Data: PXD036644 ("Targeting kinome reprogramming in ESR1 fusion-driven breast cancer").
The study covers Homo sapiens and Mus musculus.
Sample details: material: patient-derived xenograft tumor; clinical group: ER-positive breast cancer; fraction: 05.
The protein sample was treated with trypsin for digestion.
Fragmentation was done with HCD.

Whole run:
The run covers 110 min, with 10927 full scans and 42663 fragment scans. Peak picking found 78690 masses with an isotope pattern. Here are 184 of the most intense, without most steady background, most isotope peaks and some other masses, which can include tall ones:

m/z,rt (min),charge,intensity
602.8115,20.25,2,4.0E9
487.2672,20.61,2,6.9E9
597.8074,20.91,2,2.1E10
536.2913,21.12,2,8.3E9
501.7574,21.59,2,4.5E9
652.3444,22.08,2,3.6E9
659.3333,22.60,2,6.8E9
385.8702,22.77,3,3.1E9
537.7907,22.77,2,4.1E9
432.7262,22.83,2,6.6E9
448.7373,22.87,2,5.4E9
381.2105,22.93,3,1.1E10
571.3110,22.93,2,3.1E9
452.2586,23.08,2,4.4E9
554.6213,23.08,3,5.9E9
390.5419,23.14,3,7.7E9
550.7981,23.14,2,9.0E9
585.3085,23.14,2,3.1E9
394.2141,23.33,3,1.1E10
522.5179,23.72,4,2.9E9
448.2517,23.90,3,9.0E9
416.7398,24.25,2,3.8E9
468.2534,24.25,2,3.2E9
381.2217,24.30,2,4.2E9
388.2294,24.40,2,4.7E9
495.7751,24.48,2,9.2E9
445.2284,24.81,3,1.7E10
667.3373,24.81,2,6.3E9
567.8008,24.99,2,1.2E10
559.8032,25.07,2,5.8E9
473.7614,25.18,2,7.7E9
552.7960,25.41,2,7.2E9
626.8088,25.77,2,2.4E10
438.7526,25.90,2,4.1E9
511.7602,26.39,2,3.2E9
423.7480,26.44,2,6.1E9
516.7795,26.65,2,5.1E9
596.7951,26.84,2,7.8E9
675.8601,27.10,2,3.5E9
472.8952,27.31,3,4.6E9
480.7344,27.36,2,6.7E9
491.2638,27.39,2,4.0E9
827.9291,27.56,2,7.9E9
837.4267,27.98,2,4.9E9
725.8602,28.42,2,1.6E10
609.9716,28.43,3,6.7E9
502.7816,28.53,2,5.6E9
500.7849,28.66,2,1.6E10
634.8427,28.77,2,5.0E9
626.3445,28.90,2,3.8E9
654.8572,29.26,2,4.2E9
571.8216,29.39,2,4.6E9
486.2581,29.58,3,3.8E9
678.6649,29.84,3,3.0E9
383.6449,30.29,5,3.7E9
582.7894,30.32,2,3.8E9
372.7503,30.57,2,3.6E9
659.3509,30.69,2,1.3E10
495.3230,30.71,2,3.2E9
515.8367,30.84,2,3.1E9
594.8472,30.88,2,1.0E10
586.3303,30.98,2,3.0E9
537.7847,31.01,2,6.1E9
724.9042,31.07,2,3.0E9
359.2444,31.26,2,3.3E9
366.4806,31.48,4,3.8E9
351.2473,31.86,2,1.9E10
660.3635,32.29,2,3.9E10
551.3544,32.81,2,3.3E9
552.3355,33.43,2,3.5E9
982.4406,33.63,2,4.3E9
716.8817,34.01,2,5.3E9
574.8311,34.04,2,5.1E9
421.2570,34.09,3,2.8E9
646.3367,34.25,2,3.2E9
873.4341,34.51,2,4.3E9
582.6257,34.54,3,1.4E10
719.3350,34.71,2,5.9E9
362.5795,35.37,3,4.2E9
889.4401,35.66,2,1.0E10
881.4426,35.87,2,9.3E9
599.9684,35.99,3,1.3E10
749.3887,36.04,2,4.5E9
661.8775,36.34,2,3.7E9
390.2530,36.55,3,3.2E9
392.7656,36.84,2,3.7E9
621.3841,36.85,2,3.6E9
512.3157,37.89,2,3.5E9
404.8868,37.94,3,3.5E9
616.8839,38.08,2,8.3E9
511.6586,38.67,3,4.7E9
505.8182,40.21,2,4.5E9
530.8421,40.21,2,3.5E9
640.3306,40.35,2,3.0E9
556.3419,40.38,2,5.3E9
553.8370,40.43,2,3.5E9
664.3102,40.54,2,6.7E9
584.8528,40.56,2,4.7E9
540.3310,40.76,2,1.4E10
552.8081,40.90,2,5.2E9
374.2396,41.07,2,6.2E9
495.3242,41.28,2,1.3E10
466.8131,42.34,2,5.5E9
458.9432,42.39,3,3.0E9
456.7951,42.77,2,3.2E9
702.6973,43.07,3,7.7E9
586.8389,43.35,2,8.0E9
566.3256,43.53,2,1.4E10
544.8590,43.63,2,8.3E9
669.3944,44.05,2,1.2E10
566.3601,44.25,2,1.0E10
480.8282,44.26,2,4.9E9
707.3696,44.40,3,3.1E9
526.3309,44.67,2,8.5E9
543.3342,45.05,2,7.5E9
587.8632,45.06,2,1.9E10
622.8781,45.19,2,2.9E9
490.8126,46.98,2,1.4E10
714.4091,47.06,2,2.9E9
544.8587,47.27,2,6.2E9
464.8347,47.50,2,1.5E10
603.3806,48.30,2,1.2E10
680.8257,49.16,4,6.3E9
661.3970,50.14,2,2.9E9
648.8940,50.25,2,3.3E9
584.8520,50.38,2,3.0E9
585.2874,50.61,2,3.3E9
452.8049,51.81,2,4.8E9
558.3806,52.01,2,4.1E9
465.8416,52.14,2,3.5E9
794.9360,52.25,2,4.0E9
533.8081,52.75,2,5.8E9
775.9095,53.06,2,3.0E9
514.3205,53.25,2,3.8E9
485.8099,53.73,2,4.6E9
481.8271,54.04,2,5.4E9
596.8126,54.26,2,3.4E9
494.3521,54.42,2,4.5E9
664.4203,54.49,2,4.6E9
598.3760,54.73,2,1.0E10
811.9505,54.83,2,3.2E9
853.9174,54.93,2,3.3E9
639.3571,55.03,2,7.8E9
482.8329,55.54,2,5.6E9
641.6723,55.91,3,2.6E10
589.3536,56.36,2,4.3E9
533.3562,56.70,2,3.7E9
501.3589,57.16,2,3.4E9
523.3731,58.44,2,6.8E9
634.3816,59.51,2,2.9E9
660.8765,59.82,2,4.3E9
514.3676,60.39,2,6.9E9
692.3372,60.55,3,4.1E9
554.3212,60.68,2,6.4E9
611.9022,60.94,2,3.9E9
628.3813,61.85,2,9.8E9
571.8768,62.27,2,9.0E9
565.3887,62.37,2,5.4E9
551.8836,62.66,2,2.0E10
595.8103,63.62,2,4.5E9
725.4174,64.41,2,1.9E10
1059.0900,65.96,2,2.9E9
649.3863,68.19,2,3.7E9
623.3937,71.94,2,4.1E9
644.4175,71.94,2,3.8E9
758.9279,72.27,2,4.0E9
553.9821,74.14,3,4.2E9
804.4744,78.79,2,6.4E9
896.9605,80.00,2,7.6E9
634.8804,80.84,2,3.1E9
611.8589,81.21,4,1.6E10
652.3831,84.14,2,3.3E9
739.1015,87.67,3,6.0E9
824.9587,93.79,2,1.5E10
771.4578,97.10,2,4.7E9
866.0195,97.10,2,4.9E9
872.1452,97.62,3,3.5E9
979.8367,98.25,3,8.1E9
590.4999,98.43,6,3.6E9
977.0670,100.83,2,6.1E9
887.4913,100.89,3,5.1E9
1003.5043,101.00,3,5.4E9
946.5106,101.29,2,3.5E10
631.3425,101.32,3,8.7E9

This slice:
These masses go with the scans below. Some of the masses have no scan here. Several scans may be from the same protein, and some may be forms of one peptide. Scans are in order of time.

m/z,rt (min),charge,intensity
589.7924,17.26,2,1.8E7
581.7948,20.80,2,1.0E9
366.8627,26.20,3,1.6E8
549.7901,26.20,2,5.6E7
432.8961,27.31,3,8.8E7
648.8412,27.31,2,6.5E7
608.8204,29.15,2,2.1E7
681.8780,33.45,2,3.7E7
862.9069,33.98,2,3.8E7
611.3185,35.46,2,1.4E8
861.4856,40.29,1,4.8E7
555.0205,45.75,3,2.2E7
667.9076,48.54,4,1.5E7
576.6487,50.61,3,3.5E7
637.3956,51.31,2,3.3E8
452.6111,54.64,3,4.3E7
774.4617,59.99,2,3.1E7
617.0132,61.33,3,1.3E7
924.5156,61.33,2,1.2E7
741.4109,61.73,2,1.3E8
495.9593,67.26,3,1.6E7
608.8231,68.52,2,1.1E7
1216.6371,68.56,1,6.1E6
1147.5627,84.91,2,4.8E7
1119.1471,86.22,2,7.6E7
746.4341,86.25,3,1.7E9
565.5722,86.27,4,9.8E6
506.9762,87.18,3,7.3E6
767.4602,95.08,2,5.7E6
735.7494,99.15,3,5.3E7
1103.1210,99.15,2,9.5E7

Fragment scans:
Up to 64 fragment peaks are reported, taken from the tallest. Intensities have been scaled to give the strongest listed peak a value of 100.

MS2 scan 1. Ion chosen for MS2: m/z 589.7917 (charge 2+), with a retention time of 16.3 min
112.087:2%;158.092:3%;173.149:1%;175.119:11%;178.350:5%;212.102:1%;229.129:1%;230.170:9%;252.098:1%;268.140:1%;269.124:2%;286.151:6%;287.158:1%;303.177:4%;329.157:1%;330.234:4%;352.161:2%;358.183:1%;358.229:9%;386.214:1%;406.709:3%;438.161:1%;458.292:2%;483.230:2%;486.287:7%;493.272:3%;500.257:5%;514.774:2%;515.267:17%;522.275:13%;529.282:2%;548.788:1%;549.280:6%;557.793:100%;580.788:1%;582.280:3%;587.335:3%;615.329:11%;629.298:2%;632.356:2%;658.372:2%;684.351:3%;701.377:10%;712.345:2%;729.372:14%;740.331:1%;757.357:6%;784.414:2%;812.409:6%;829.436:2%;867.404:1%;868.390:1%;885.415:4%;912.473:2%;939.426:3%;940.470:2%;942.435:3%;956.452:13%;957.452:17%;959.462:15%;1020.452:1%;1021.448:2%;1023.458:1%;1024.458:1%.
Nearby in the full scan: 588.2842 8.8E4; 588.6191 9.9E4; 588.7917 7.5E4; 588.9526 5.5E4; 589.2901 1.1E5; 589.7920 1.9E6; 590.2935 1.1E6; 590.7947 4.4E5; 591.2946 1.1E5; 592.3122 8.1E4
Call: (tmt)-QQENM(ox)QR
How sure: secure, 99%
Fragment annotation: imm(R-NH3) at 112.09, y1-NH3 at 158.09, y1 at 175.12, intact tag at 230.17, y2-NH3 at 286.15, y2 at 303.18, a1 at 330.23, b1 at 358.23, y3-CH4SO at 386.21, a2 at 458.29, b2 at 486.29, y4-CH4SO at 500.26, precursor-CH4SO^2 at 557.79, precursor-H2O^2 at 580.79, a3 at 587.34, b3 at 615.33, y5-CH4SO at 629.30, a4 at 701.38, b4-NH3 at 712.35, b4 at 729.37, y6-CH4SO at 757.36, b5-CH4SO at 812.41, b6-CH4SO at 940.47

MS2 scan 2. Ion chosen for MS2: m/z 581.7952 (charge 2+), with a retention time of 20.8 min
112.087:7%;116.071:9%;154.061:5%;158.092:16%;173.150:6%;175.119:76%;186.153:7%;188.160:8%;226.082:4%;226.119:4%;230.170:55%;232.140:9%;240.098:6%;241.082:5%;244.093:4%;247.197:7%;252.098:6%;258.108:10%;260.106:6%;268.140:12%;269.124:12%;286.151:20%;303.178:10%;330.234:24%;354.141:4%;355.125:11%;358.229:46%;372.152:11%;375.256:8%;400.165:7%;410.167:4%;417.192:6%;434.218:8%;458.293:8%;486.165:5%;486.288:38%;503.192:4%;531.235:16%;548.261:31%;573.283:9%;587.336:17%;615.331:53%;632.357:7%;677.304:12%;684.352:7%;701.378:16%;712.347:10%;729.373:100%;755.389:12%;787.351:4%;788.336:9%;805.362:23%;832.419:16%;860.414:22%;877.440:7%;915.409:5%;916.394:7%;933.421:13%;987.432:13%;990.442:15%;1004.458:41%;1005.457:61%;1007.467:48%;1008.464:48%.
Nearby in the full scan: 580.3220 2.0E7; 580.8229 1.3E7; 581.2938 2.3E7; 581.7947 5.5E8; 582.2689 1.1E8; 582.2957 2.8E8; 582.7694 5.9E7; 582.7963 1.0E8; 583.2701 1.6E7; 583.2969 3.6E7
Relative to scan 1, the neutral mass is about 15.99 Da lighter. The peaks in common include that scan's b1, b2, b3, b4, y1 and y2.
Call: (tmt)-QQENMQR
How sure: secure, 99%
Fragment annotation: imm(R-NH3) at 112.09, y1-NH3 at 158.09, y1 at 175.12, internal-EN-H2O at 226.08, intact tag at 230.17, internal-QE-H2O at 240.10, internal-EN at 244.09, internal-QE at 258.11, internal-MQ at 260.11, y2-NH3 at 286.15, y2 at 303.18, a1 at 330.23, internal-QEN-H2O at 354.14, b1 at 358.23, internal-QEN at 372.15, y3-NH3 at 417.19, y3 at 434.22, a2 at 458.29, b2 at 486.29, internal-QENM at 503.19, y4-NH3 at 531.24, y4 at 548.26, precursor-NH3^2 at 573.28, a3 at 587.34, b3 at 615.33, y5 at 677.30, a4 at 701.38, b4-NH3 at 712.35, b4 at 729.37, y6-H2O at 787.35, y6-NH3 at 788.34, y6 at 805.36, a5 at 832.42, b5 at 860.41

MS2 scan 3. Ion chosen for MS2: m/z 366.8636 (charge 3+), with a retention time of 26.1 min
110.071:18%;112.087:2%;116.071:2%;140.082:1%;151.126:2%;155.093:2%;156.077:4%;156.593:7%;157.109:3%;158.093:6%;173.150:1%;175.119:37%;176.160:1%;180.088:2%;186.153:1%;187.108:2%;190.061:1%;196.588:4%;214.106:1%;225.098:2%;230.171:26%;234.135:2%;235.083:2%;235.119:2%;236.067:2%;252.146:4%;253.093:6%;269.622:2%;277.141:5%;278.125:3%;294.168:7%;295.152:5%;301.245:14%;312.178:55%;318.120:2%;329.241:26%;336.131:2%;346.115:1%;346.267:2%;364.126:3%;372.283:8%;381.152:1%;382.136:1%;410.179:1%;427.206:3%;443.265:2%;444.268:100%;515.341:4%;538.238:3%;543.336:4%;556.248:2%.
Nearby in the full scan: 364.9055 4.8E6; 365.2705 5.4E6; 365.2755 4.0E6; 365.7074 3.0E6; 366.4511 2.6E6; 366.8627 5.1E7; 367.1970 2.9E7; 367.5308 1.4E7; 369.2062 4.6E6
Call: (tmt)-VDVEDHR
How sure: secure, 99%
Fragment annotation: imm(H) at 110.07, imm(R-NH3) at 112.09, y2^2 at 156.59, y1-H2O at 157.11, y1-NH3 at 158.09, y1 at 175.12, y3^2 at 214.11, internal-DH-CO at 225.10, intact tag at 230.17, internal-DH at 253.09, y4-H2O^2 at 269.62, y2-H2O at 294.17, y2-NH3 at 295.15, a1 at 301.25, y2 at 312.18, b1 at 329.24, internal-EDH-H2O at 364.13, internal-EDH at 382.14, y3-NH3 at 410.18, y3 at 427.21, b2 at 444.27, a3 at 515.34, y4-H2O at 538.24, b3 at 543.34, y4 at 556.25

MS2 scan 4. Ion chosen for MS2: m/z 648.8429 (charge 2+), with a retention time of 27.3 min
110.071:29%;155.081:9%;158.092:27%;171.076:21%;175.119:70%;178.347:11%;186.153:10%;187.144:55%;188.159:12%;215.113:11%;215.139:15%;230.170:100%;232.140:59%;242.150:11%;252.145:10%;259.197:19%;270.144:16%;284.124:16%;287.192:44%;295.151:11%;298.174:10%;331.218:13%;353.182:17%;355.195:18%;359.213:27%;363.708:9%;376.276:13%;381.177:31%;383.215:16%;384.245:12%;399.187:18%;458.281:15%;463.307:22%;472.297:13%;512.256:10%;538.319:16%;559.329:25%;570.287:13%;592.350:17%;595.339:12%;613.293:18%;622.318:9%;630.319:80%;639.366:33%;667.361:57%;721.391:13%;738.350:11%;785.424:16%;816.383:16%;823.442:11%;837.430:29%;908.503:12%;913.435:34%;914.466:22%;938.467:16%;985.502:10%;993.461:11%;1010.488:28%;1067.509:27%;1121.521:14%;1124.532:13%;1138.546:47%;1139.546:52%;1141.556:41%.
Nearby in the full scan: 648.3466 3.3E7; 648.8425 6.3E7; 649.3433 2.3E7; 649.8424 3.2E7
Call: (tmt)-ELSPEEAHR
How sure: secure, 99%
Fragment annotation: imm(H) at 110.07, y1-NH3 at 158.09, y1 at 175.12, intact tag at 230.17, y2-NH3 at 295.15, internal-LSP at 298.17, a1 at 331.22, b1 at 359.21, y3 at 383.22, b2 at 472.30, y4 at 512.26, b3 at 559.33, y6 at 738.35, b5 at 785.42, b6 at 914.47, y8 at 938.47, b7 at 985.50

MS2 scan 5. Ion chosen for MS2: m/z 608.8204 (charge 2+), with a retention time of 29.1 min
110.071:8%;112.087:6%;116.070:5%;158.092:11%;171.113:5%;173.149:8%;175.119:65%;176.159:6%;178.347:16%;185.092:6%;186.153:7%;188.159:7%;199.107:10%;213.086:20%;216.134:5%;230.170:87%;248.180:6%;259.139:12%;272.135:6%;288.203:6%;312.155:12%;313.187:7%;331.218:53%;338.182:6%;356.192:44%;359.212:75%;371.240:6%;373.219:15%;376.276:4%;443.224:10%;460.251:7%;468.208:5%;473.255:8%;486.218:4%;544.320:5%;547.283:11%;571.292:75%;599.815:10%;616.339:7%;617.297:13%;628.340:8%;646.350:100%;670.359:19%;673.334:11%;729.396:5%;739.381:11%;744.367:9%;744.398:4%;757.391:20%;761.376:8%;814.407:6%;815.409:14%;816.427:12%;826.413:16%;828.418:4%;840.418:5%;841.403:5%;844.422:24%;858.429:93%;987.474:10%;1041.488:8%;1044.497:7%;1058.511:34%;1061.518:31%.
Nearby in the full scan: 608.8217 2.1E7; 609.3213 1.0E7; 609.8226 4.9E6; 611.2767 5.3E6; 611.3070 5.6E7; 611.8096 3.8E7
Call: (tmt)-EPDVSSPTR
How sure: secure, 99%
Fragment annotation: imm(R-NH3) at 112.09, y1-NH3 at 158.09, internal-PT-CO at 171.11, y1 at 175.12, internal-SP at 185.09, internal-PT at 199.11, internal-PD at 213.09, intact tag at 230.17, y2-NH3 at 259.14, internal-PDV at 312.16, a1 at 331.22, y3-NH3 at 356.19, b1 at 359.21, y3 at 373.22, y4-NH3 at 443.22, y4 at 460.25, internal-PDVSS at 486.22, y5 at 547.28, b3 at 571.29, precursor-H2O^2 at 599.82, y6-H2O at 628.34, y6 at 646.35, b4 at 670.36, a5 at 729.40, b5-H2O at 739.38, b5 at 757.39, y7 at 761.38, a6 at 816.43, b6-H2O at 826.41, y8-H2O at 840.42, y8-NH3 at 841.40, b6 at 844.42, y8 at 858.43
Probably mixed in: (tmt)-AEGDAAALNR, 2+, precursor 608.83. Ions: y5 at 544.32, b5 at 673.33, b6 at 744.37, b7 at 815.41

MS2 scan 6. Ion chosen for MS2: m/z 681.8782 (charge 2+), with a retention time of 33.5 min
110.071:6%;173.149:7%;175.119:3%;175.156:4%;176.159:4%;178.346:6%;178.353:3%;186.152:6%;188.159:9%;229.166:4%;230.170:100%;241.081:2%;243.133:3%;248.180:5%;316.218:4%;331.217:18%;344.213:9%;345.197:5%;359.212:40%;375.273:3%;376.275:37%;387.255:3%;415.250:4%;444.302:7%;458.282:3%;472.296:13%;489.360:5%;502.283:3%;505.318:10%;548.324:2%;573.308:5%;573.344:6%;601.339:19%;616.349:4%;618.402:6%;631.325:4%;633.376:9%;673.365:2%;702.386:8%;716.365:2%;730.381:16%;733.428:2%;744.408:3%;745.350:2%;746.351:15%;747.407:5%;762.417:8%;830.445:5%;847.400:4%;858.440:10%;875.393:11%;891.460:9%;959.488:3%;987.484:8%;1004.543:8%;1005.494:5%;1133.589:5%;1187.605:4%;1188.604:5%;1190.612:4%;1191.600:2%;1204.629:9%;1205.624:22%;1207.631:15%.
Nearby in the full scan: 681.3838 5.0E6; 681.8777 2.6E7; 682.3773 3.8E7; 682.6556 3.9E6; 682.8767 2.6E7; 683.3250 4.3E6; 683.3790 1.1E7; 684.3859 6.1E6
Call: (tmt)-ELEEQEK(tmt)
How sure: favoured, 70%
Also possible: (tmt)-EIEEQEK(tmt) [outside chance, 25%]
I/L variants: identical fragment masses.
Fragment annotation, assuming the first: intact tag at 230.17, a1 at 331.22, b1 at 359.21, y1 at 376.28, a2 at 444.30, b2 at 472.30, y2 at 505.32, a3 at 573.34, b3 at 601.34, y3-NH3 at 616.35, y3 at 633.38, precursor-NH3^2 at 673.37, a4 at 702.39, b4 at 730.38, y4-H2O at 744.41, y4 at 762.42, a5 at 830.45, b5 at 858.44, y5 at 891.46, a6 at 959.49, b6 at 987.48, y6 at 1004.54
Probably mixed in: (tmt)-NASEDEIK(tmt), 2+, precursor 682.37. Ions: b2 at 415.25, y2 at 489.36, b3 at 502.28, y3 at 618.40, b4 at 631.33, y4 at 733.43, b5 at 746.35, b6 at 875.39

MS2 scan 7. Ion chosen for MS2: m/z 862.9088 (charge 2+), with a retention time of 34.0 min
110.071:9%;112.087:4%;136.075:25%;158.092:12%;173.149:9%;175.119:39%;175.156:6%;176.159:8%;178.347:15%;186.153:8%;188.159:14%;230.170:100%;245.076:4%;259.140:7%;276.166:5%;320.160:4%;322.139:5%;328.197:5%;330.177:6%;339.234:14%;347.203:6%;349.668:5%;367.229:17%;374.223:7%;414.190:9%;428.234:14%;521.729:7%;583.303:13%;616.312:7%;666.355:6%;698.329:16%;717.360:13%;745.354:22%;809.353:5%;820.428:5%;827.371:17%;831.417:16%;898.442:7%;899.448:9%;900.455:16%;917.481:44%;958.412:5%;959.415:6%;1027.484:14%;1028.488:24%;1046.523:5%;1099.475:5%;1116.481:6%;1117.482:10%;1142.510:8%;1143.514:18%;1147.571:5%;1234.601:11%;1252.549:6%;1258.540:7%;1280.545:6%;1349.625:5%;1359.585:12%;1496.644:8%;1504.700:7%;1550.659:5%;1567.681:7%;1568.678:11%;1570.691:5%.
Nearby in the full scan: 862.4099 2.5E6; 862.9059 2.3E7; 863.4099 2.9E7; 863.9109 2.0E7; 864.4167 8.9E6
Call: (tmt)-HTDDEMTGYVATR
How sure: secure, 99%
Fragment annotation: imm(H) at 110.07, imm(R-NH3) at 112.09, imm(Y) at 136.08, y1-NH3 at 158.09, y1 at 175.12, intact tag at 230.17, y2-NH3 at 259.14, y2 at 276.17, internal-GYV at 320.16, internal-TGY at 322.14, y3-NH3 at 330.18, a1 at 339.23, y3 at 347.20, b1 at 367.23, b3 at 583.30, y6 at 666.36, b4 at 698.33, b5-H2O at 809.35, b5 at 827.37, y8 at 898.44, b6 at 958.41, b6 13C at 959.42, y9 at 1027.48, b8 at 1116.48, y10 at 1142.51

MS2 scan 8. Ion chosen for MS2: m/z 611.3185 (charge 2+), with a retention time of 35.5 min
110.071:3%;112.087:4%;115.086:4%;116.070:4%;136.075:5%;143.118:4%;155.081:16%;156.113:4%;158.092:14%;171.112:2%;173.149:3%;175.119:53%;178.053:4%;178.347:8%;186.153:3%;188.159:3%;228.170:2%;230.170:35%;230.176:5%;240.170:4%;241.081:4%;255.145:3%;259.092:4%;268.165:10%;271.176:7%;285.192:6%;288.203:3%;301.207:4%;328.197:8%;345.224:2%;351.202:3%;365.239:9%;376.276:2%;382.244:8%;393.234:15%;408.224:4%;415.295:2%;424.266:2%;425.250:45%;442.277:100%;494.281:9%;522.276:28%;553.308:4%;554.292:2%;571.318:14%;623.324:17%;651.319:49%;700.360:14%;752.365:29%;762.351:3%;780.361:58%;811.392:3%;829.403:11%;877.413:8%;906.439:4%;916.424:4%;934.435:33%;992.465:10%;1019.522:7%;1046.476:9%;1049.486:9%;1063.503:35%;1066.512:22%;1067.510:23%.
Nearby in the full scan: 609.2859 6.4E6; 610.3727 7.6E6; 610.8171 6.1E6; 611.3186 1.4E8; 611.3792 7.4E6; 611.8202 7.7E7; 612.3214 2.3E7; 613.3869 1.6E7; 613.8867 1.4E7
Call: (tmt)-YEEEPGLR
How sure: secure, 99%
Fragment annotation: imm(R-NH3) at 112.09, imm(Y) at 136.08, internal-GL-CO at 143.12, internal-PG at 155.08, y1-NH3 at 158.09, internal-GL at 171.11, y1 at 175.12, intact tag at 230.17, internal-EE-H2O at 241.08, internal-EE at 259.09, internal-PGL at 268.17, y2-NH3 at 271.18, y2 at 288.20, y3-NH3 at 328.20, y3 at 345.22, a1 at 365.24, b1 at 393.23, y4-H2O at 424.27, y4-NH3 at 425.25, y4 at 442.28, a2 at 494.28, b2 at 522.28, y5-H2O at 553.31, y5-NH3 at 554.29, y5 at 571.32, a3 at 623.32, b3 at 651.32, y6 at 700.36, a4 at 752.37, b4-H2O at 762.35, b4 at 780.36, y7-H2O at 811.39, y7 at 829.40, b5 at 877.41, a6 at 906.44, b6-H2O at 916.42, b6 at 934.44

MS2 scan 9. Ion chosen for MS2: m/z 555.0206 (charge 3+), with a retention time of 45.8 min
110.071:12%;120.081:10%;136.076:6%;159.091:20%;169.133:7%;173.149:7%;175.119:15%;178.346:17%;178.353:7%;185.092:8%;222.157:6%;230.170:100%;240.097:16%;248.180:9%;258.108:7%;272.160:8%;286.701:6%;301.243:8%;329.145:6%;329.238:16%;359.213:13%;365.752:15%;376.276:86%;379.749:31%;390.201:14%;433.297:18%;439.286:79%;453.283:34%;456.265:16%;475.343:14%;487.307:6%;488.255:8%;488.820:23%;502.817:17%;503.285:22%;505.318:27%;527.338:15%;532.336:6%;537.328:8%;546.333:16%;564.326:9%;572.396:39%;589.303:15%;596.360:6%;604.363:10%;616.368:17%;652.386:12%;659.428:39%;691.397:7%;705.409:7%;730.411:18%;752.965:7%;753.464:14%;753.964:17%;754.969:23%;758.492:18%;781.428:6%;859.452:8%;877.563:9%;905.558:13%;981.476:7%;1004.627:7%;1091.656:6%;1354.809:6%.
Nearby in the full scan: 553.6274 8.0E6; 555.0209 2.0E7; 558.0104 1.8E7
Call: (tmt)-K(tmt)GNFVSPVK(tmt)
How sure: secure, 99%
Fragment annotation: imm(F) at 120.08, intact tag at 230.17, y3^2 at 286.70, y1 at 376.28, b3^2 at 379.75, b4^2 at 453.28, y2 at 475.34, b5^2 at 502.82, b6-H2O^2 at 537.33, b6^2 at 546.33, y3 at 572.40, y4 at 659.43, b3 at 758.49, a4 at 877.56, b4 at 905.56, b5 at 1004.63, b6 at 1091.66

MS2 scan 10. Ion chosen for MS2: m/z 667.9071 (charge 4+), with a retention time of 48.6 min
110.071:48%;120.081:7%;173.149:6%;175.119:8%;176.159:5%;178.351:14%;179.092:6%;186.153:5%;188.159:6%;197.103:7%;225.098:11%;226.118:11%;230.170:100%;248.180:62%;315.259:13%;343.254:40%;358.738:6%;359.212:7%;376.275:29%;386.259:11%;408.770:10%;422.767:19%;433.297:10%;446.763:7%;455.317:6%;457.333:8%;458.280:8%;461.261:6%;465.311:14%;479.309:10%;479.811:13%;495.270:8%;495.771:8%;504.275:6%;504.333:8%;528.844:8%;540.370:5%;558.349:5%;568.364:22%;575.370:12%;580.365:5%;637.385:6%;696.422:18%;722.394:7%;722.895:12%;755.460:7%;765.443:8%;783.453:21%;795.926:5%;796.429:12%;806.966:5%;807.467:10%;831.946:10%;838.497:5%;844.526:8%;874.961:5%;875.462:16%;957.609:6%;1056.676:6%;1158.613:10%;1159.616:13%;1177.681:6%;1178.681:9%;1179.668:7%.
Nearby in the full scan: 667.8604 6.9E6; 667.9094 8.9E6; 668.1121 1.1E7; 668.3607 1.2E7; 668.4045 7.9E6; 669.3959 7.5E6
Call: (tmt)-K(tmt)EQIVPK(tmt)PEEEVAQK(tmt)
How sure: secure, 98%
Fragment annotation: intact tag at 230.17, b2^2 at 358.74, y1 at 376.28, b3^2 at 422.77, b4^2 at 479.31, y2 at 504.33, b5^2 at 528.84, b6-H2O^2 at 568.36, y3 at 575.37, y10^2 at 806.97, y10^2 13C at 807.47, b3 at 844.53, b4 at 957.61, b5 at 1056.68, y8 at 1158.61, y8 13C at 1159.62

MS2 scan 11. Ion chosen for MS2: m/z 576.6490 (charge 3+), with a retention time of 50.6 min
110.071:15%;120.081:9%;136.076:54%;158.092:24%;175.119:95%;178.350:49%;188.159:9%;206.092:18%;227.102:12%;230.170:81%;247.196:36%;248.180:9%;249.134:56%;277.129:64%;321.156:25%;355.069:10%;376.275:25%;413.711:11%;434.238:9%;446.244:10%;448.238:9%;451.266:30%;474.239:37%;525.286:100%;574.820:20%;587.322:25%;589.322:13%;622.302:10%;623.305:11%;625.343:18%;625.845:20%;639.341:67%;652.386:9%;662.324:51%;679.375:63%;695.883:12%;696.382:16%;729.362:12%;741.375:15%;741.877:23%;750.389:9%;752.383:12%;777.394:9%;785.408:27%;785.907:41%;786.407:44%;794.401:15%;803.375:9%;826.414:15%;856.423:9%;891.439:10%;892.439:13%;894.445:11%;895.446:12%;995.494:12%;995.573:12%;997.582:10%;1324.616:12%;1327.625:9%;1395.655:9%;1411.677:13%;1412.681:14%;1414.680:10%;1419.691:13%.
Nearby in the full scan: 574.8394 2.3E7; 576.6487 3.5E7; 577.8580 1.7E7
Call: (tmt)-W(diox)K(tmt)EDVELYR
How sure: probable, 90%
Fragment annotation: imm(Y) at 136.08, y1-NH3 at 158.09, y1 at 175.12, intact tag at 230.17, y2-NH3 at 321.16, y3-NH3 at 434.24, b1 at 448.24, y3 at 451.27, b4^2 at 525.29, b5^2 at 574.82, b6^2 at 639.34, y5 at 679.38, b7^2 at 695.88, b7^2 13C at 696.38, y6 at 794.40

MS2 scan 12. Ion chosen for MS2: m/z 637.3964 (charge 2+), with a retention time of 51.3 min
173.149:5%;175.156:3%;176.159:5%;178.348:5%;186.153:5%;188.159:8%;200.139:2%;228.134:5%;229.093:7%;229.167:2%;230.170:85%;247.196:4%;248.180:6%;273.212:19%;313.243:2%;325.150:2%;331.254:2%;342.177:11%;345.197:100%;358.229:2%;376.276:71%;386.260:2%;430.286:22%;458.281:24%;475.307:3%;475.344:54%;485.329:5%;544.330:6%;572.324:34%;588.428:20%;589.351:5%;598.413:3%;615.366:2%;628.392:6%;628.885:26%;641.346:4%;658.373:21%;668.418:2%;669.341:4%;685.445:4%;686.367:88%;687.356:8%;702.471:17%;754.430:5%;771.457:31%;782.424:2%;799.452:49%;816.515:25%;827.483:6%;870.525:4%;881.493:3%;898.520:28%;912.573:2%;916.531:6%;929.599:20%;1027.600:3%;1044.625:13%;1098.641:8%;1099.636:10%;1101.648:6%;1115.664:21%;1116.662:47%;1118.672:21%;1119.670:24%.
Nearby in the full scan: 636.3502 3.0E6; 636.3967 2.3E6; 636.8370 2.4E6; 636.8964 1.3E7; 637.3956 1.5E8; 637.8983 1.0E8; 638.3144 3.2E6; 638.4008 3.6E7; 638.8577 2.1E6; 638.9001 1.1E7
Call: (tmt)-DINNIVK(tmt)
How sure: uncertain, 50%
Also possible: (tmt)-DLNNIVK(tmt) [uncertain, 50%]
I/L variants: identical fragment masses.
Fragment annotation, assuming the first: internal-IN-CO at 200.14, internal-IN at 228.13, internal-NN at 229.09, intact tag at 230.17, internal-INN at 342.18, b1 at 345.20, y1 at 376.28, a2 at 430.29, b2 at 458.28, y2 at 475.34, a3 at 544.33, b3 at 572.32, y3 at 588.43, precursor-H2O^2 at 628.39, precursor-NH3^2 at 628.89, a4 at 658.37, b4-NH3 at 669.34, y4-NH3 at 685.45, b4 at 686.37, y4 at 702.47, a5 at 771.46, b5-NH3 at 782.42, b5 at 799.45, y5 at 816.52, a6 at 870.53, b6-NH3 at 881.49, b6 at 898.52, y6-NH3 at 912.57, y6 at 929.60

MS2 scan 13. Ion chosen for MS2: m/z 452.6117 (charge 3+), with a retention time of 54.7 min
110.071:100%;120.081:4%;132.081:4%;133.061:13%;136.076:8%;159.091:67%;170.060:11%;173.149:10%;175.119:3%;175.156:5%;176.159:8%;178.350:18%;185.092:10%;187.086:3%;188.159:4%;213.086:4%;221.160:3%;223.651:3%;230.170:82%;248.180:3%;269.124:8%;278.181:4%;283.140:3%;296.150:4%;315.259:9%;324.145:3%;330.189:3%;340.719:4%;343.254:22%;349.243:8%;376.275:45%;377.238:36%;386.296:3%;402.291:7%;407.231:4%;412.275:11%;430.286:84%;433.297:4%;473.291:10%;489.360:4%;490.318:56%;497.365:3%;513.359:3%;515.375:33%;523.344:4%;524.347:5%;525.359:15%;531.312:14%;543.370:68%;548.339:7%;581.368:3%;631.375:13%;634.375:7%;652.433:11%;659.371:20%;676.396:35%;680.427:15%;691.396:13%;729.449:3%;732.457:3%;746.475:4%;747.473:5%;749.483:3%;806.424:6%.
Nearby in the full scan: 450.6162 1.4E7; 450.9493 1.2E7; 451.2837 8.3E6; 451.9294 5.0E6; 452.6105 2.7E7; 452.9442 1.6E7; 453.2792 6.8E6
Call: (tmt)-ISLHWNK(tmt)
How sure: secure, 99%
Fragment annotation: imm(H) at 110.07, imm(W) at 159.09, intact tag at 230.17, internal-HW-CO at 296.15, a1 at 315.26, internal-HW at 324.15, y3-NH3^2 at 330.19, b4^2 at 340.72, b1 at 343.25, y1 at 376.28, a2 at 402.29, y4^2 at 407.23, b2-H2O at 412.28, b2 at 430.29, y2-NH3 at 473.29, y2 at 490.32, a3 at 515.38, b3-H2O at 525.36, b3 at 543.37, a4 at 652.43, y3-NH3 at 659.37, y3 at 676.40, b4 at 680.43

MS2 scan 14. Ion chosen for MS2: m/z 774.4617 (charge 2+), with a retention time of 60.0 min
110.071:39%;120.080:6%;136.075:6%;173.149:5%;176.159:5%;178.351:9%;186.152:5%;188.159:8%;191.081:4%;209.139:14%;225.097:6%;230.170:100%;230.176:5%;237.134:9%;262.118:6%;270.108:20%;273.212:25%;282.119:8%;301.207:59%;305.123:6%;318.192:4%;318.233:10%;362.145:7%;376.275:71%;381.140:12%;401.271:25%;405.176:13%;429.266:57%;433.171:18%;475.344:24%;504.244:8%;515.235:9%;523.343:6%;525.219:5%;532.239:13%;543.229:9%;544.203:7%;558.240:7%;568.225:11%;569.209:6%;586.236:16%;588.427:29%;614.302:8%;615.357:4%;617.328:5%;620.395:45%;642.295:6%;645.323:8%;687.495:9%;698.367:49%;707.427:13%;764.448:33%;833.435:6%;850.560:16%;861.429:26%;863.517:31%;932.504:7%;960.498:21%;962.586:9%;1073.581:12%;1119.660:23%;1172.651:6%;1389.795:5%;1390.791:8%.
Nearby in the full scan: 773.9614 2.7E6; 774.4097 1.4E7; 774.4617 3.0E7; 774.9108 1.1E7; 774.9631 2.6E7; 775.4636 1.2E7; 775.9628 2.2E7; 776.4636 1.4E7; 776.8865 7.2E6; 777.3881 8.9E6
Call: (tmt)-AQPGDYVLVK(tmt)
How sure: secure, 99%
Fragment annotation: imm(Y) at 136.08, intact tag at 230.17, internal-PGD at 270.11, a1 at 273.21, b1 at 301.21, y1 at 376.28, a2 at 401.27, b2 at 429.27, internal-PGDY at 433.17, y2 at 475.34, internal-PGDYV at 532.24, y3 at 588.43, y9-H2O^2 at 615.36, internal-PGDYVL at 645.32, y4 at 687.50, b5 at 698.37, a6 at 833.44, y5 at 850.56, b6 at 861.43, a7 at 932.50, b7 at 960.50, b8 at 1073.58, y8 at 1119.66, b9 at 1172.65

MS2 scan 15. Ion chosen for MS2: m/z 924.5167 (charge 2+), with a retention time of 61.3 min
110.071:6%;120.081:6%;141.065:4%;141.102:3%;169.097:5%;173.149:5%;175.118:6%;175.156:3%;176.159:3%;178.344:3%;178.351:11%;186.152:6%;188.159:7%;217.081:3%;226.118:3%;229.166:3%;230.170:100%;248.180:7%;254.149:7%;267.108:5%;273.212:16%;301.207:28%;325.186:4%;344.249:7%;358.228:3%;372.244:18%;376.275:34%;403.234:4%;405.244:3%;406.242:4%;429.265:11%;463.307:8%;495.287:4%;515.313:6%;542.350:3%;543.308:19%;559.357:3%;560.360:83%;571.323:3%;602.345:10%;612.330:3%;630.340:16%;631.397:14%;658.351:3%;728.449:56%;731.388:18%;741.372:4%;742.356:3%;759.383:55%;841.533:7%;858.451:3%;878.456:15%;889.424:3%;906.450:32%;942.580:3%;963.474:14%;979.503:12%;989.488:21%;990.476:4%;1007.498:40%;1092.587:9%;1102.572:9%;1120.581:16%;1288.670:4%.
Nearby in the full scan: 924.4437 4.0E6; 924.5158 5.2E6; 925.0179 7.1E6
Call: (tmt)-AAGNSEFTLPAPSK(tmt)
How sure: secure, 99%
Fragment annotation: imm(F) at 120.08, internal-PA-CO at 141.10, internal-PA at 169.10, internal-SE at 217.08, intact tag at 230.17, a1 at 273.21, b1 at 301.21, a2 at 344.25, b2 at 372.24, y1 at 376.28, b3 at 429.27, y2 at 463.31, a4 at 515.31, y3-H2O at 542.35, b4 at 543.31, y3 at 560.36, a5 at 602.35, b5-H2O at 612.33, b5 at 630.34, y4 at 631.40, y5 at 728.45, a6 at 731.39, b6-H2O at 741.37, b6-NH3 at 742.36, b6 at 759.38, y6 at 841.53, a7 at 878.46, b7-NH3 at 889.42, b7 at 906.45, y7 at 942.58, a8 at 979.50, b8-H2O at 989.49, b8-NH3 at 990.48, b8 at 1007.50, a9 at 1092.59, b9-H2O at 1102.57, b9 at 1120.58, b11 at 1288.67

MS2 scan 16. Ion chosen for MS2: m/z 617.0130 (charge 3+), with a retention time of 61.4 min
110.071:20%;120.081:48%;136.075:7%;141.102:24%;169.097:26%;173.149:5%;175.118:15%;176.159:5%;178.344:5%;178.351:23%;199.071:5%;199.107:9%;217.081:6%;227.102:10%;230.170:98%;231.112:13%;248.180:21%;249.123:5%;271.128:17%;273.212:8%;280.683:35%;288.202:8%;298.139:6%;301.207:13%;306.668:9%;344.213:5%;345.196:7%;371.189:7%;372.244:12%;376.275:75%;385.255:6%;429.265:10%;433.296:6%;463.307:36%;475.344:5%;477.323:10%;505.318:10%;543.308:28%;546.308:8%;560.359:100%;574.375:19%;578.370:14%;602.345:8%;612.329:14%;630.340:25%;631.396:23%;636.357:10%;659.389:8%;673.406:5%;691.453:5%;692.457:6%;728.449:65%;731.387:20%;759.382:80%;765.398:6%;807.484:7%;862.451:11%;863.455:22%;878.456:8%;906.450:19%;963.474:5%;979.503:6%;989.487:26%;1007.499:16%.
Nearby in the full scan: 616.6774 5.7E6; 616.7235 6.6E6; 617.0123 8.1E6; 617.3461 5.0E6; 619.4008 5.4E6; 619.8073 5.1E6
Call: (tmt)-AAGNSEFTLPAPSK(tmt) isolated at M+1
How sure: secure, 99%
Fragment annotation: imm(F) at 120.08, internal-PA-CO at 141.10, internal-PA at 169.10, internal-SE-H2O at 199.07, internal-SE at 217.08, intact tag at 230.17, internal-FT-H2O at 231.11, internal-FT at 249.12, a1 at 273.21, y3^2 at 280.68, b1 at 301.21, b2 at 372.24, y1 at 376.28, b3 at 429.27, y2 at 463.31, b4 at 543.31, y3 at 560.36, a5 at 602.35, b5-H2O at 612.33, b5 at 630.34, y4 at 631.40, y5 at 728.45, a6 at 731.39, b6 at 759.38, a7 at 878.46, b7 at 906.45, a8 at 979.50, b8-H2O at 989.49, b8 at 1007.50

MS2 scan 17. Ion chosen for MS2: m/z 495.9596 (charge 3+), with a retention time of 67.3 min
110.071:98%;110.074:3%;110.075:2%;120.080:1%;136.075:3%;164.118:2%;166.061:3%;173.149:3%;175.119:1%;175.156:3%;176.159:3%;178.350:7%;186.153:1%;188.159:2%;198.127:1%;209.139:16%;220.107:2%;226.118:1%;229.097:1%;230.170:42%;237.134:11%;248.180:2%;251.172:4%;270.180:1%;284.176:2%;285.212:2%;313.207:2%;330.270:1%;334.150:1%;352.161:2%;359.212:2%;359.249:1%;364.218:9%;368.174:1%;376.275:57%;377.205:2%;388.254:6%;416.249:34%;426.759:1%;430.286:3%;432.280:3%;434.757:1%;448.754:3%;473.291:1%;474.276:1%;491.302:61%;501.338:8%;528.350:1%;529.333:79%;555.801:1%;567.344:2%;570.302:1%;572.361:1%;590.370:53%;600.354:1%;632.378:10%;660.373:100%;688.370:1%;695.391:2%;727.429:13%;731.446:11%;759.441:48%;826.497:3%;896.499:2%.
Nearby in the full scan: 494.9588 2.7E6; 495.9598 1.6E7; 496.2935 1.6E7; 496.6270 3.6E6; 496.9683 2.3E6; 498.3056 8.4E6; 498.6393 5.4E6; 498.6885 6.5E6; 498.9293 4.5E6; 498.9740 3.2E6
Call: (tmt)-WLMVHVDK(tmt)
How sure: secure, 99%
Fragment annotation: imm(H) at 110.07, internal-VH-CO at 209.14, intact tag at 230.17, internal-VH at 237.13, internal-HVD at 352.16, y1-NH3 at 359.25, y4^2 at 364.22, internal-MVH at 368.17, y1 at 376.28, a1 at 388.25, b1 at 416.25, b5^2 at 448.75, y2-H2O at 473.29, y2-NH3 at 474.28, y2 at 491.30, a2 at 501.34, b2 at 529.33, b7^2 at 555.80, y3-H2O at 572.36, y3 at 590.37, a3 at 632.38, b3 at 660.37, y4 at 727.43, a4 at 731.45, b4 at 759.44, y5 at 826.50, b5 at 896.50

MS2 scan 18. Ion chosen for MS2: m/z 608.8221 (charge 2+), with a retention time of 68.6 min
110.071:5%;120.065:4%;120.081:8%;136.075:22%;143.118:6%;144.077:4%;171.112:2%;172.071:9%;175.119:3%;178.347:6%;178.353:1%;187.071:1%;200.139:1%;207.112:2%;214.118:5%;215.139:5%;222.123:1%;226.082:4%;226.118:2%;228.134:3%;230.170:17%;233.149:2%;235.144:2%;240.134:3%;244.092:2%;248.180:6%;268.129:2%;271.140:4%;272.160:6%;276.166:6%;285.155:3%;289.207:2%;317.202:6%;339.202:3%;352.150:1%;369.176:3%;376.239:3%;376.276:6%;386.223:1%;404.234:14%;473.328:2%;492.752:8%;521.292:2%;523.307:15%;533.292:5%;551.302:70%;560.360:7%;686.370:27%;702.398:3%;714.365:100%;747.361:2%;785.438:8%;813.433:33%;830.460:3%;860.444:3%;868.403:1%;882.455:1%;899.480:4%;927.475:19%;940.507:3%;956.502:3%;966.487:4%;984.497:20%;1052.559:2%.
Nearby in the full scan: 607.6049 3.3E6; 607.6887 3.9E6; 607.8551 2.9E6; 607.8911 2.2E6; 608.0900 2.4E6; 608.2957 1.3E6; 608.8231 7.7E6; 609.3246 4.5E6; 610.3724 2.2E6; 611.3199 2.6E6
Call: (tmt)-SSFYVNGLT
How sure: secure, 99%
Fragment annotation: y1 at 120.07, imm(F) at 120.08, imm(Y) at 136.08, internal-GL-CO at 143.12, internal-NG-CO at 144.08, internal-GL at 171.11, internal-NG at 172.07, internal-VN at 214.12, y2-H2O at 215.14, intact tag at 230.17, y2 at 233.15, internal-VNG at 271.14, y3-H2O at 272.16, internal-NGL at 285.16, a1 at 289.21, b1 at 317.20, a2 at 376.24, b2-H2O at 386.22, b2 at 404.23, a3 at 523.31, b3-H2O at 533.29, b3 at 551.30, a4 at 686.37, b4 at 714.37, a5 at 785.44, b5 at 813.43, a6 at 899.48, b6 at 927.48, a7 at 956.50, b7-H2O at 966.49, b7 at 984.50

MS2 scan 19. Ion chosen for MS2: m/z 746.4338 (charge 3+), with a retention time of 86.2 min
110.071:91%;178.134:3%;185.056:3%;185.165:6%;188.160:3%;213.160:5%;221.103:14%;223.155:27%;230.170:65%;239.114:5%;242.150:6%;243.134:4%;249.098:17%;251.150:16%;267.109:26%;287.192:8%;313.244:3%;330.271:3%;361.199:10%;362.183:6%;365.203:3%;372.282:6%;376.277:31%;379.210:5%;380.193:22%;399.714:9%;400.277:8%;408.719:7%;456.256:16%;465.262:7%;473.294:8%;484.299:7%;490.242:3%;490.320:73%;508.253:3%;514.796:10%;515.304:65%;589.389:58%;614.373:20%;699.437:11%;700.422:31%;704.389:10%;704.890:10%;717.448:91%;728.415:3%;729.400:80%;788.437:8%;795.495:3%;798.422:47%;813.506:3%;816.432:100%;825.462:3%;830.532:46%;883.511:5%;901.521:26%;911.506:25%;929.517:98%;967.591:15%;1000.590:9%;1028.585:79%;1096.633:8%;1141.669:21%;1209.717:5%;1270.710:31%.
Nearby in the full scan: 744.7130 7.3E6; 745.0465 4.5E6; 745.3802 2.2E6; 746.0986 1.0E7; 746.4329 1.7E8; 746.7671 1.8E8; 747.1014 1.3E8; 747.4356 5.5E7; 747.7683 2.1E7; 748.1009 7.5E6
Call: (tmt)-GLDVDSLVIEHIQVNK(tmt)
How sure: secure, 99%
Fragment annotation: imm(H) at 110.07, internal-LV-CO at 185.17, internal-LV at 213.16, internal-HI-CO at 223.16, intact tag at 230.17, internal-EH-CO at 239.11, internal-IQ at 242.15, internal-IE at 243.13, internal-EH-H2O at 249.10, internal-HI at 251.15, internal-EH at 267.11, b1 at 287.19, internal-IEH-H2O at 362.18, a2 at 372.28, y1 at 376.28, internal-HIQ at 379.21, internal-IEH at 380.19, b2 at 400.28, y2-NH3 at 473.29, y6^2 at 484.30, y2 at 490.32, internal-EHIQ at 508.25, b3 at 515.30, y3 at 589.39, b4 at 614.37, y4-H2O at 699.44, y4-NH3 at 700.42, b11^2 at 704.39, b11^2 13C at 704.89, y4 at 717.45, b5 at 729.40, a6 at 788.44, b6-H2O at 798.42, y5-NH3 at 813.51, b6 at 816.43, y5 at 830.53, a7 at 901.52, b7-H2O at 911.51, b7 at 929.52, y6 at 967.59, a8 at 1000.59, b8 at 1028.59, y7 at 1096.63, b9 at 1141.67, y8 at 1209.72, b10 at 1270.71

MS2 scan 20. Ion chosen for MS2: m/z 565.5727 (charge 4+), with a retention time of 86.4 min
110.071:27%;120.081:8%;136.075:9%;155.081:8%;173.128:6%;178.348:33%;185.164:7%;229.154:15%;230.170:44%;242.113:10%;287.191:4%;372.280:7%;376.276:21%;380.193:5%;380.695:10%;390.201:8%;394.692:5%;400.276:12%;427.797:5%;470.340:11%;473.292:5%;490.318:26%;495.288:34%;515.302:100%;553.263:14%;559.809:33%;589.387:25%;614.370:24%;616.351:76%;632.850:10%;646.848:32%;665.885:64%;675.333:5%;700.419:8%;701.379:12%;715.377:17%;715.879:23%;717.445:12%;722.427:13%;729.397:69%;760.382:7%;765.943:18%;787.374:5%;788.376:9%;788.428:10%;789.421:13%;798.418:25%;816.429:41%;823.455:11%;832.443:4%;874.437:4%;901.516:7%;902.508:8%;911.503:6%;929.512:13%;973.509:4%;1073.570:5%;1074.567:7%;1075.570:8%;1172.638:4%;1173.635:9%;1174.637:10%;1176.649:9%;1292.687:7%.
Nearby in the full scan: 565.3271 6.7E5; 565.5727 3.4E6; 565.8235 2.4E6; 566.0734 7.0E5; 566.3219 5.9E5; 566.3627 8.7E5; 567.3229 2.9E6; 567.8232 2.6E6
Compared with scan 19, this peptide measures about 21.98 Da heavier. The peaks in common include scan 19's b4, b5, b6, b7, y1, y2, y3 and y4. Shifted by that mass, divided by the ion's charge: scan 19's b10 to 1292.69, b11^2 to 715.38.
Call: (tmt)-GLDVDSLVIEHIQVNK(tmt) with a sodium ion in place of a proton (+21.982 Da) (unlocalised)
How sure: probable, 90%
Fragment annotation: imm(H) at 110.07, intact tag at 230.17, b1 at 287.19, a2 at 372.28, y1 at 376.28, b2 at 400.28, y2-NH3 at 473.29, y2 at 490.32, b3 at 515.30, y7^2 at 559.81, y3 at 589.39, b4 at 614.37, y8^2 at 616.35, y9^2 at 665.89, y4-NH3 at 700.42, b11^2 at 715.38, b11^2 13C at 715.88, y4 at 717.45, y10^2 at 722.43, b5 at 729.40, y11^2 at 765.94, b6-H2O at 798.42, b6 at 816.43, y12^2 at 823.46, a7 at 901.52, b7-H2O at 911.50, b7 at 929.51, b10 at 1292.69

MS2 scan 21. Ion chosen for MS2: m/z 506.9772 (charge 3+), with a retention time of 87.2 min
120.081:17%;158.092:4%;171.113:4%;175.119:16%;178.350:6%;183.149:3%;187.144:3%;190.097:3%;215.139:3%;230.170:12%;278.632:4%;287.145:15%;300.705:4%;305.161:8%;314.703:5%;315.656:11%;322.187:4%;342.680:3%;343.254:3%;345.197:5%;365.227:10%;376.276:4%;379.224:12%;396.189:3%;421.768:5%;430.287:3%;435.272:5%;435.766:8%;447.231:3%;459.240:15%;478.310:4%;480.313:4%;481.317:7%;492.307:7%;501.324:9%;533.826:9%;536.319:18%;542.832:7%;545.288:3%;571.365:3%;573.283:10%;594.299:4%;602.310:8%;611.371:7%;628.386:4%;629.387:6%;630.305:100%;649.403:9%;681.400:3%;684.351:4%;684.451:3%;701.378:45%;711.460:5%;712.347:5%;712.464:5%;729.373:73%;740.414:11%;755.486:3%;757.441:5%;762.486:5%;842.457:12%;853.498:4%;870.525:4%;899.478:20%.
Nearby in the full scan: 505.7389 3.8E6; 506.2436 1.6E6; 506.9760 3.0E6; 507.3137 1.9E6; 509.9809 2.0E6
Call: (tmt)-RLEELITIFR
How sure: secure, 99%
Fragment annotation: imm(F) at 120.08, y1-NH3 at 158.09, y1 at 175.12, intact tag at 230.17, y2-NH3 at 305.16, b3^2 at 314.70, y2 at 322.19, b4^2 at 379.22, y3 at 435.27, b5^2 at 435.77, b6^2 at 492.31, b7-H2O^2 at 533.83, y4 at 536.32, b7^2 at 542.83, b3-NH3 at 611.37, y5 at 649.40, b4-NH3 at 740.41, b4 at 757.44, y6 at 762.49, b5-NH3 at 853.50, b5 at 870.53

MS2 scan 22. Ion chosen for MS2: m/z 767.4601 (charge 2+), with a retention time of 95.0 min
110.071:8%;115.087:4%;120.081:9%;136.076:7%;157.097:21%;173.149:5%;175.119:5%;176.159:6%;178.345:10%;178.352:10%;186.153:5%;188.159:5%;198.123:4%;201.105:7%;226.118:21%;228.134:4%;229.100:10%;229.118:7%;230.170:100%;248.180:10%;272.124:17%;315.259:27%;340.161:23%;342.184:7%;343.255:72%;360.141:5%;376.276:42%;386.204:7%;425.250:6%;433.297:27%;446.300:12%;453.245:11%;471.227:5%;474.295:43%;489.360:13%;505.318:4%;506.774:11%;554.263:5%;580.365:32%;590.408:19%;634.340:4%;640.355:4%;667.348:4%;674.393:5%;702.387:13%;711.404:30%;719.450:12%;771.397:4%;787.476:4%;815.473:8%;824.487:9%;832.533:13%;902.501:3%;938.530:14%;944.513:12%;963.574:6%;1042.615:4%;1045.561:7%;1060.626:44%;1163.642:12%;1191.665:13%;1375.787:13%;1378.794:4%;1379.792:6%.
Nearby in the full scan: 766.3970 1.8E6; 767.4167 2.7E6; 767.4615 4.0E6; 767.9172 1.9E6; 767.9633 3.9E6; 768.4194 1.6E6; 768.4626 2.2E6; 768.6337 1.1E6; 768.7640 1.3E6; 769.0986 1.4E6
Call: (tmt)-LMPMLETLK(tmt)
How sure: secure, 99%
Fragment annotation: internal-MP-CO at 201.11, internal-MP at 229.10, intact tag at 230.17, a1 at 315.26, internal-PML at 342.18, b1 at 343.26, internal-MPM at 360.14, y1 at 376.28, a2 at 446.30, internal-PMLE at 471.23, b2 at 474.30, y2 at 489.36, y3 at 590.41, a4 at 674.39, b4 at 702.39, y4 at 719.45, a5 at 787.48, b5 at 815.47, y5 at 832.53, b6 at 944.51, y6 at 963.57, y7-H2O at 1042.62, b7 at 1045.56, y7 at 1060.63, y8 at 1191.67

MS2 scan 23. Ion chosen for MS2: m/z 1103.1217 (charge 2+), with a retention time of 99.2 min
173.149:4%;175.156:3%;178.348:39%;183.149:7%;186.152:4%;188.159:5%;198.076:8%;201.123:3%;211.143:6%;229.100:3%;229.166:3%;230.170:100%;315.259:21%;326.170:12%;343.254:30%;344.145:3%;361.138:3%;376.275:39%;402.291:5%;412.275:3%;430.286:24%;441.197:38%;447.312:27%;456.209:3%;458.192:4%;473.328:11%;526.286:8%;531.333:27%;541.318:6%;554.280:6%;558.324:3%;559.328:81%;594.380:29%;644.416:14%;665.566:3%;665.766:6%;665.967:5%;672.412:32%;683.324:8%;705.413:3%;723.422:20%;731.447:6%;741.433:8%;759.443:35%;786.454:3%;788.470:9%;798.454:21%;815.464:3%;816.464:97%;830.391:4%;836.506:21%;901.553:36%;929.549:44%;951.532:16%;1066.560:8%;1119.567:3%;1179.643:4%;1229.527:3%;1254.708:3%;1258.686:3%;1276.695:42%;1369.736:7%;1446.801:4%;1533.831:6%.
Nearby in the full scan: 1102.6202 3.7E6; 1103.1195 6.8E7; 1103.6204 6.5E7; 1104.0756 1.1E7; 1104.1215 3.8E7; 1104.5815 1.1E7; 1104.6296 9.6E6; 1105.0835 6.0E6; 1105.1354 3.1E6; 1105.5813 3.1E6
Call: (tmt)-LSEISGIPLDDIEFAK(tmt)
How sure: secure, 99%
Fragment annotation: internal-IP-CO at 183.15, internal-IS at 201.12, internal-IP at 211.14, intact tag at 230.17, a1 at 315.26, internal-PLD at 326.17, b1 at 343.25, internal-LDD at 344.15, y1 at 376.28, a2 at 402.29, b2-H2O at 412.28, b2 at 430.29, internal-PLDD at 441.20, y2 at 447.31, a3 at 531.33, b3-H2O at 541.32, internal-PLDDI at 554.28, b3 at 559.33, y3 at 594.38, a4 at 644.42, b4 at 672.41, internal-PLDDIE at 683.32, y4-H2O at 705.41, y4 at 723.42, a5 at 731.45, b5-H2O at 741.43, b5 at 759.44, a6 at 788.47, b6-H2O at 798.45, b6 at 816.46, y5 at 836.51, a7 at 901.55, b7 at 929.55, y6 at 951.53, y7 at 1066.56, y8 at 1179.64, b10 at 1254.71, y9-H2O at 1258.69, y9 at 1276.70, b11 at 1369.74, y11 at 1446.80, y12 at 1533.83

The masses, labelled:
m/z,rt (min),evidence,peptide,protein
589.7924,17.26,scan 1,(tmt)-QQENM(ox)QR,EIF3H
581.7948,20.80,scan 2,(tmt)-QQENMQR,EIF3H
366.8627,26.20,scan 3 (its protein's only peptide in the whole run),(tmt)-VDVEDHR,Clec10a (rests on one peptide)
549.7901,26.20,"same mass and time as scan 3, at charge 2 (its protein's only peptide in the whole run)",(tmt)-VDVEDHR,Clec10a (rests on one peptide)
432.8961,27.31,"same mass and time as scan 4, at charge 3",(tmt)-ELSPEEAHR,PPL
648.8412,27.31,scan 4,(tmt)-ELSPEEAHR,PPL
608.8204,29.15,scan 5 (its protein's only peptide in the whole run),(tmt)-EPDVSSPTR,NDOR1 (rests on one peptide)
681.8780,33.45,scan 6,(tmt)-ELEEQEK(tmt) (I or L uncertain),USP47 (or a close relative)
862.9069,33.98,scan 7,(tmt)-HTDDEMTGYVATR,MAPK14
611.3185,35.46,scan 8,(tmt)-YEEEPGLR,PPL
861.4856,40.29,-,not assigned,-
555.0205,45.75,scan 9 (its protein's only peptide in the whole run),(tmt)-K(tmt)GNFVSPVK(tmt),CTSH (rests on one peptide)
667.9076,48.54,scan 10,(tmt)-K(tmt)EQIVPK(tmt)PEEEVAQK(tmt),RPL17
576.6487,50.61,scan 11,(tmt)-W(diox)K(tmt)EDVELYR,Apoa1
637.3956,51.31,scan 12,(tmt)-DINNIVK(tmt) (I or L uncertain),MAPK14 (or a close relative)
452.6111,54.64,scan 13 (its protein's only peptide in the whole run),(tmt)-ISLHWNK(tmt),Azgp1 (rests on one peptide)
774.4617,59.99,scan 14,(tmt)-AQPGDYVLVK(tmt),CDK5RAP1
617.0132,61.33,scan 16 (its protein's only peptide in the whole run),(tmt)-AAGNSEFTLPAPSK(tmt) isolated at M+1,UBN1 (rests on one peptide)
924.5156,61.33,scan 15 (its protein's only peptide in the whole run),(tmt)-AAGNSEFTLPAPSK(tmt),UBN1 (rests on one peptide)
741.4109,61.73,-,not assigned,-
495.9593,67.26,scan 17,(tmt)-WLMVHVDK(tmt),USP47
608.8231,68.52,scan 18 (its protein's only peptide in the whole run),(tmt)-SSFYVNGLT,PFN1 (rests on one peptide)
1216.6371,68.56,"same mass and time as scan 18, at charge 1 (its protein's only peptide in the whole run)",(tmt)-SSFYVNGLT,PFN1 (rests on one peptide)
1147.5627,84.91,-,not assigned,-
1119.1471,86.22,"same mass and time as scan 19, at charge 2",(tmt)-GLDVDSLVIEHIQVNK(tmt),RPL17
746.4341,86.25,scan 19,(tmt)-GLDVDSLVIEHIQVNK(tmt),RPL17
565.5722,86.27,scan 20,"(tmt)-GLDVDSLVIEHIQVNK(tmt), carrying a sodium ion in place of a proton (+21.982 Da) at an undetermined site",RPL17
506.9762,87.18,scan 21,(tmt)-RLEELITIFR,CDK5RAP1
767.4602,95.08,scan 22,(tmt)-LMPMLETLK(tmt),Apoa1
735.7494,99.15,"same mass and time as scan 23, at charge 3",(tmt)-LSEISGIPLDDIEFAK(tmt),USP47
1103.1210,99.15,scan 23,(tmt)-LSEISGIPLDDIEFAK(tmt),USP47

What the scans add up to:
- Scans 4 and 8: 2 peptides of Periplakin (PPL, O60437). These scans cover residues 1358-1365 and 1668-1676 of its 1756 residues.
- Scans 6, 17 and 23: 3 peptides of Ubiquitin carboxyl-terminal hydrolase 47 (USP47, Q96K76). These scans cover residues 591-597, 1051-1058 and 1259-1274 of its 1375 residues. 1 of the peptides could also come from a close relative.
- Scans 7 and 12: 2 peptides of Mitogen-activated protein kinase 14 (MAPK14, Q16539). These scans cover residues 112-118 and 174-186 of its 360 residues. 1 of the peptides could also come from a close relative.
- Scans 10, 19 and 20: 2 peptides of Large ribosomal subunit protein uL22 (RPL17, P18621). These scans cover residues 106-121 and 153-167 of its 184 residues.
- Scans 11 and 22: 2 peptides of Apolipoprotein A-I (Apoa1, Q00623, Mus musculus). These scans cover residues 131-139 and 239-247 of its 264 residues.
- Scans 14 and 21: 2 peptides of Mitochondrial tRNA methylthiotransferase CDK5RAP1 (CDK5RAP1, Q96SZ6). These scans cover residues 498-507 and 566-575 of its 601 residues.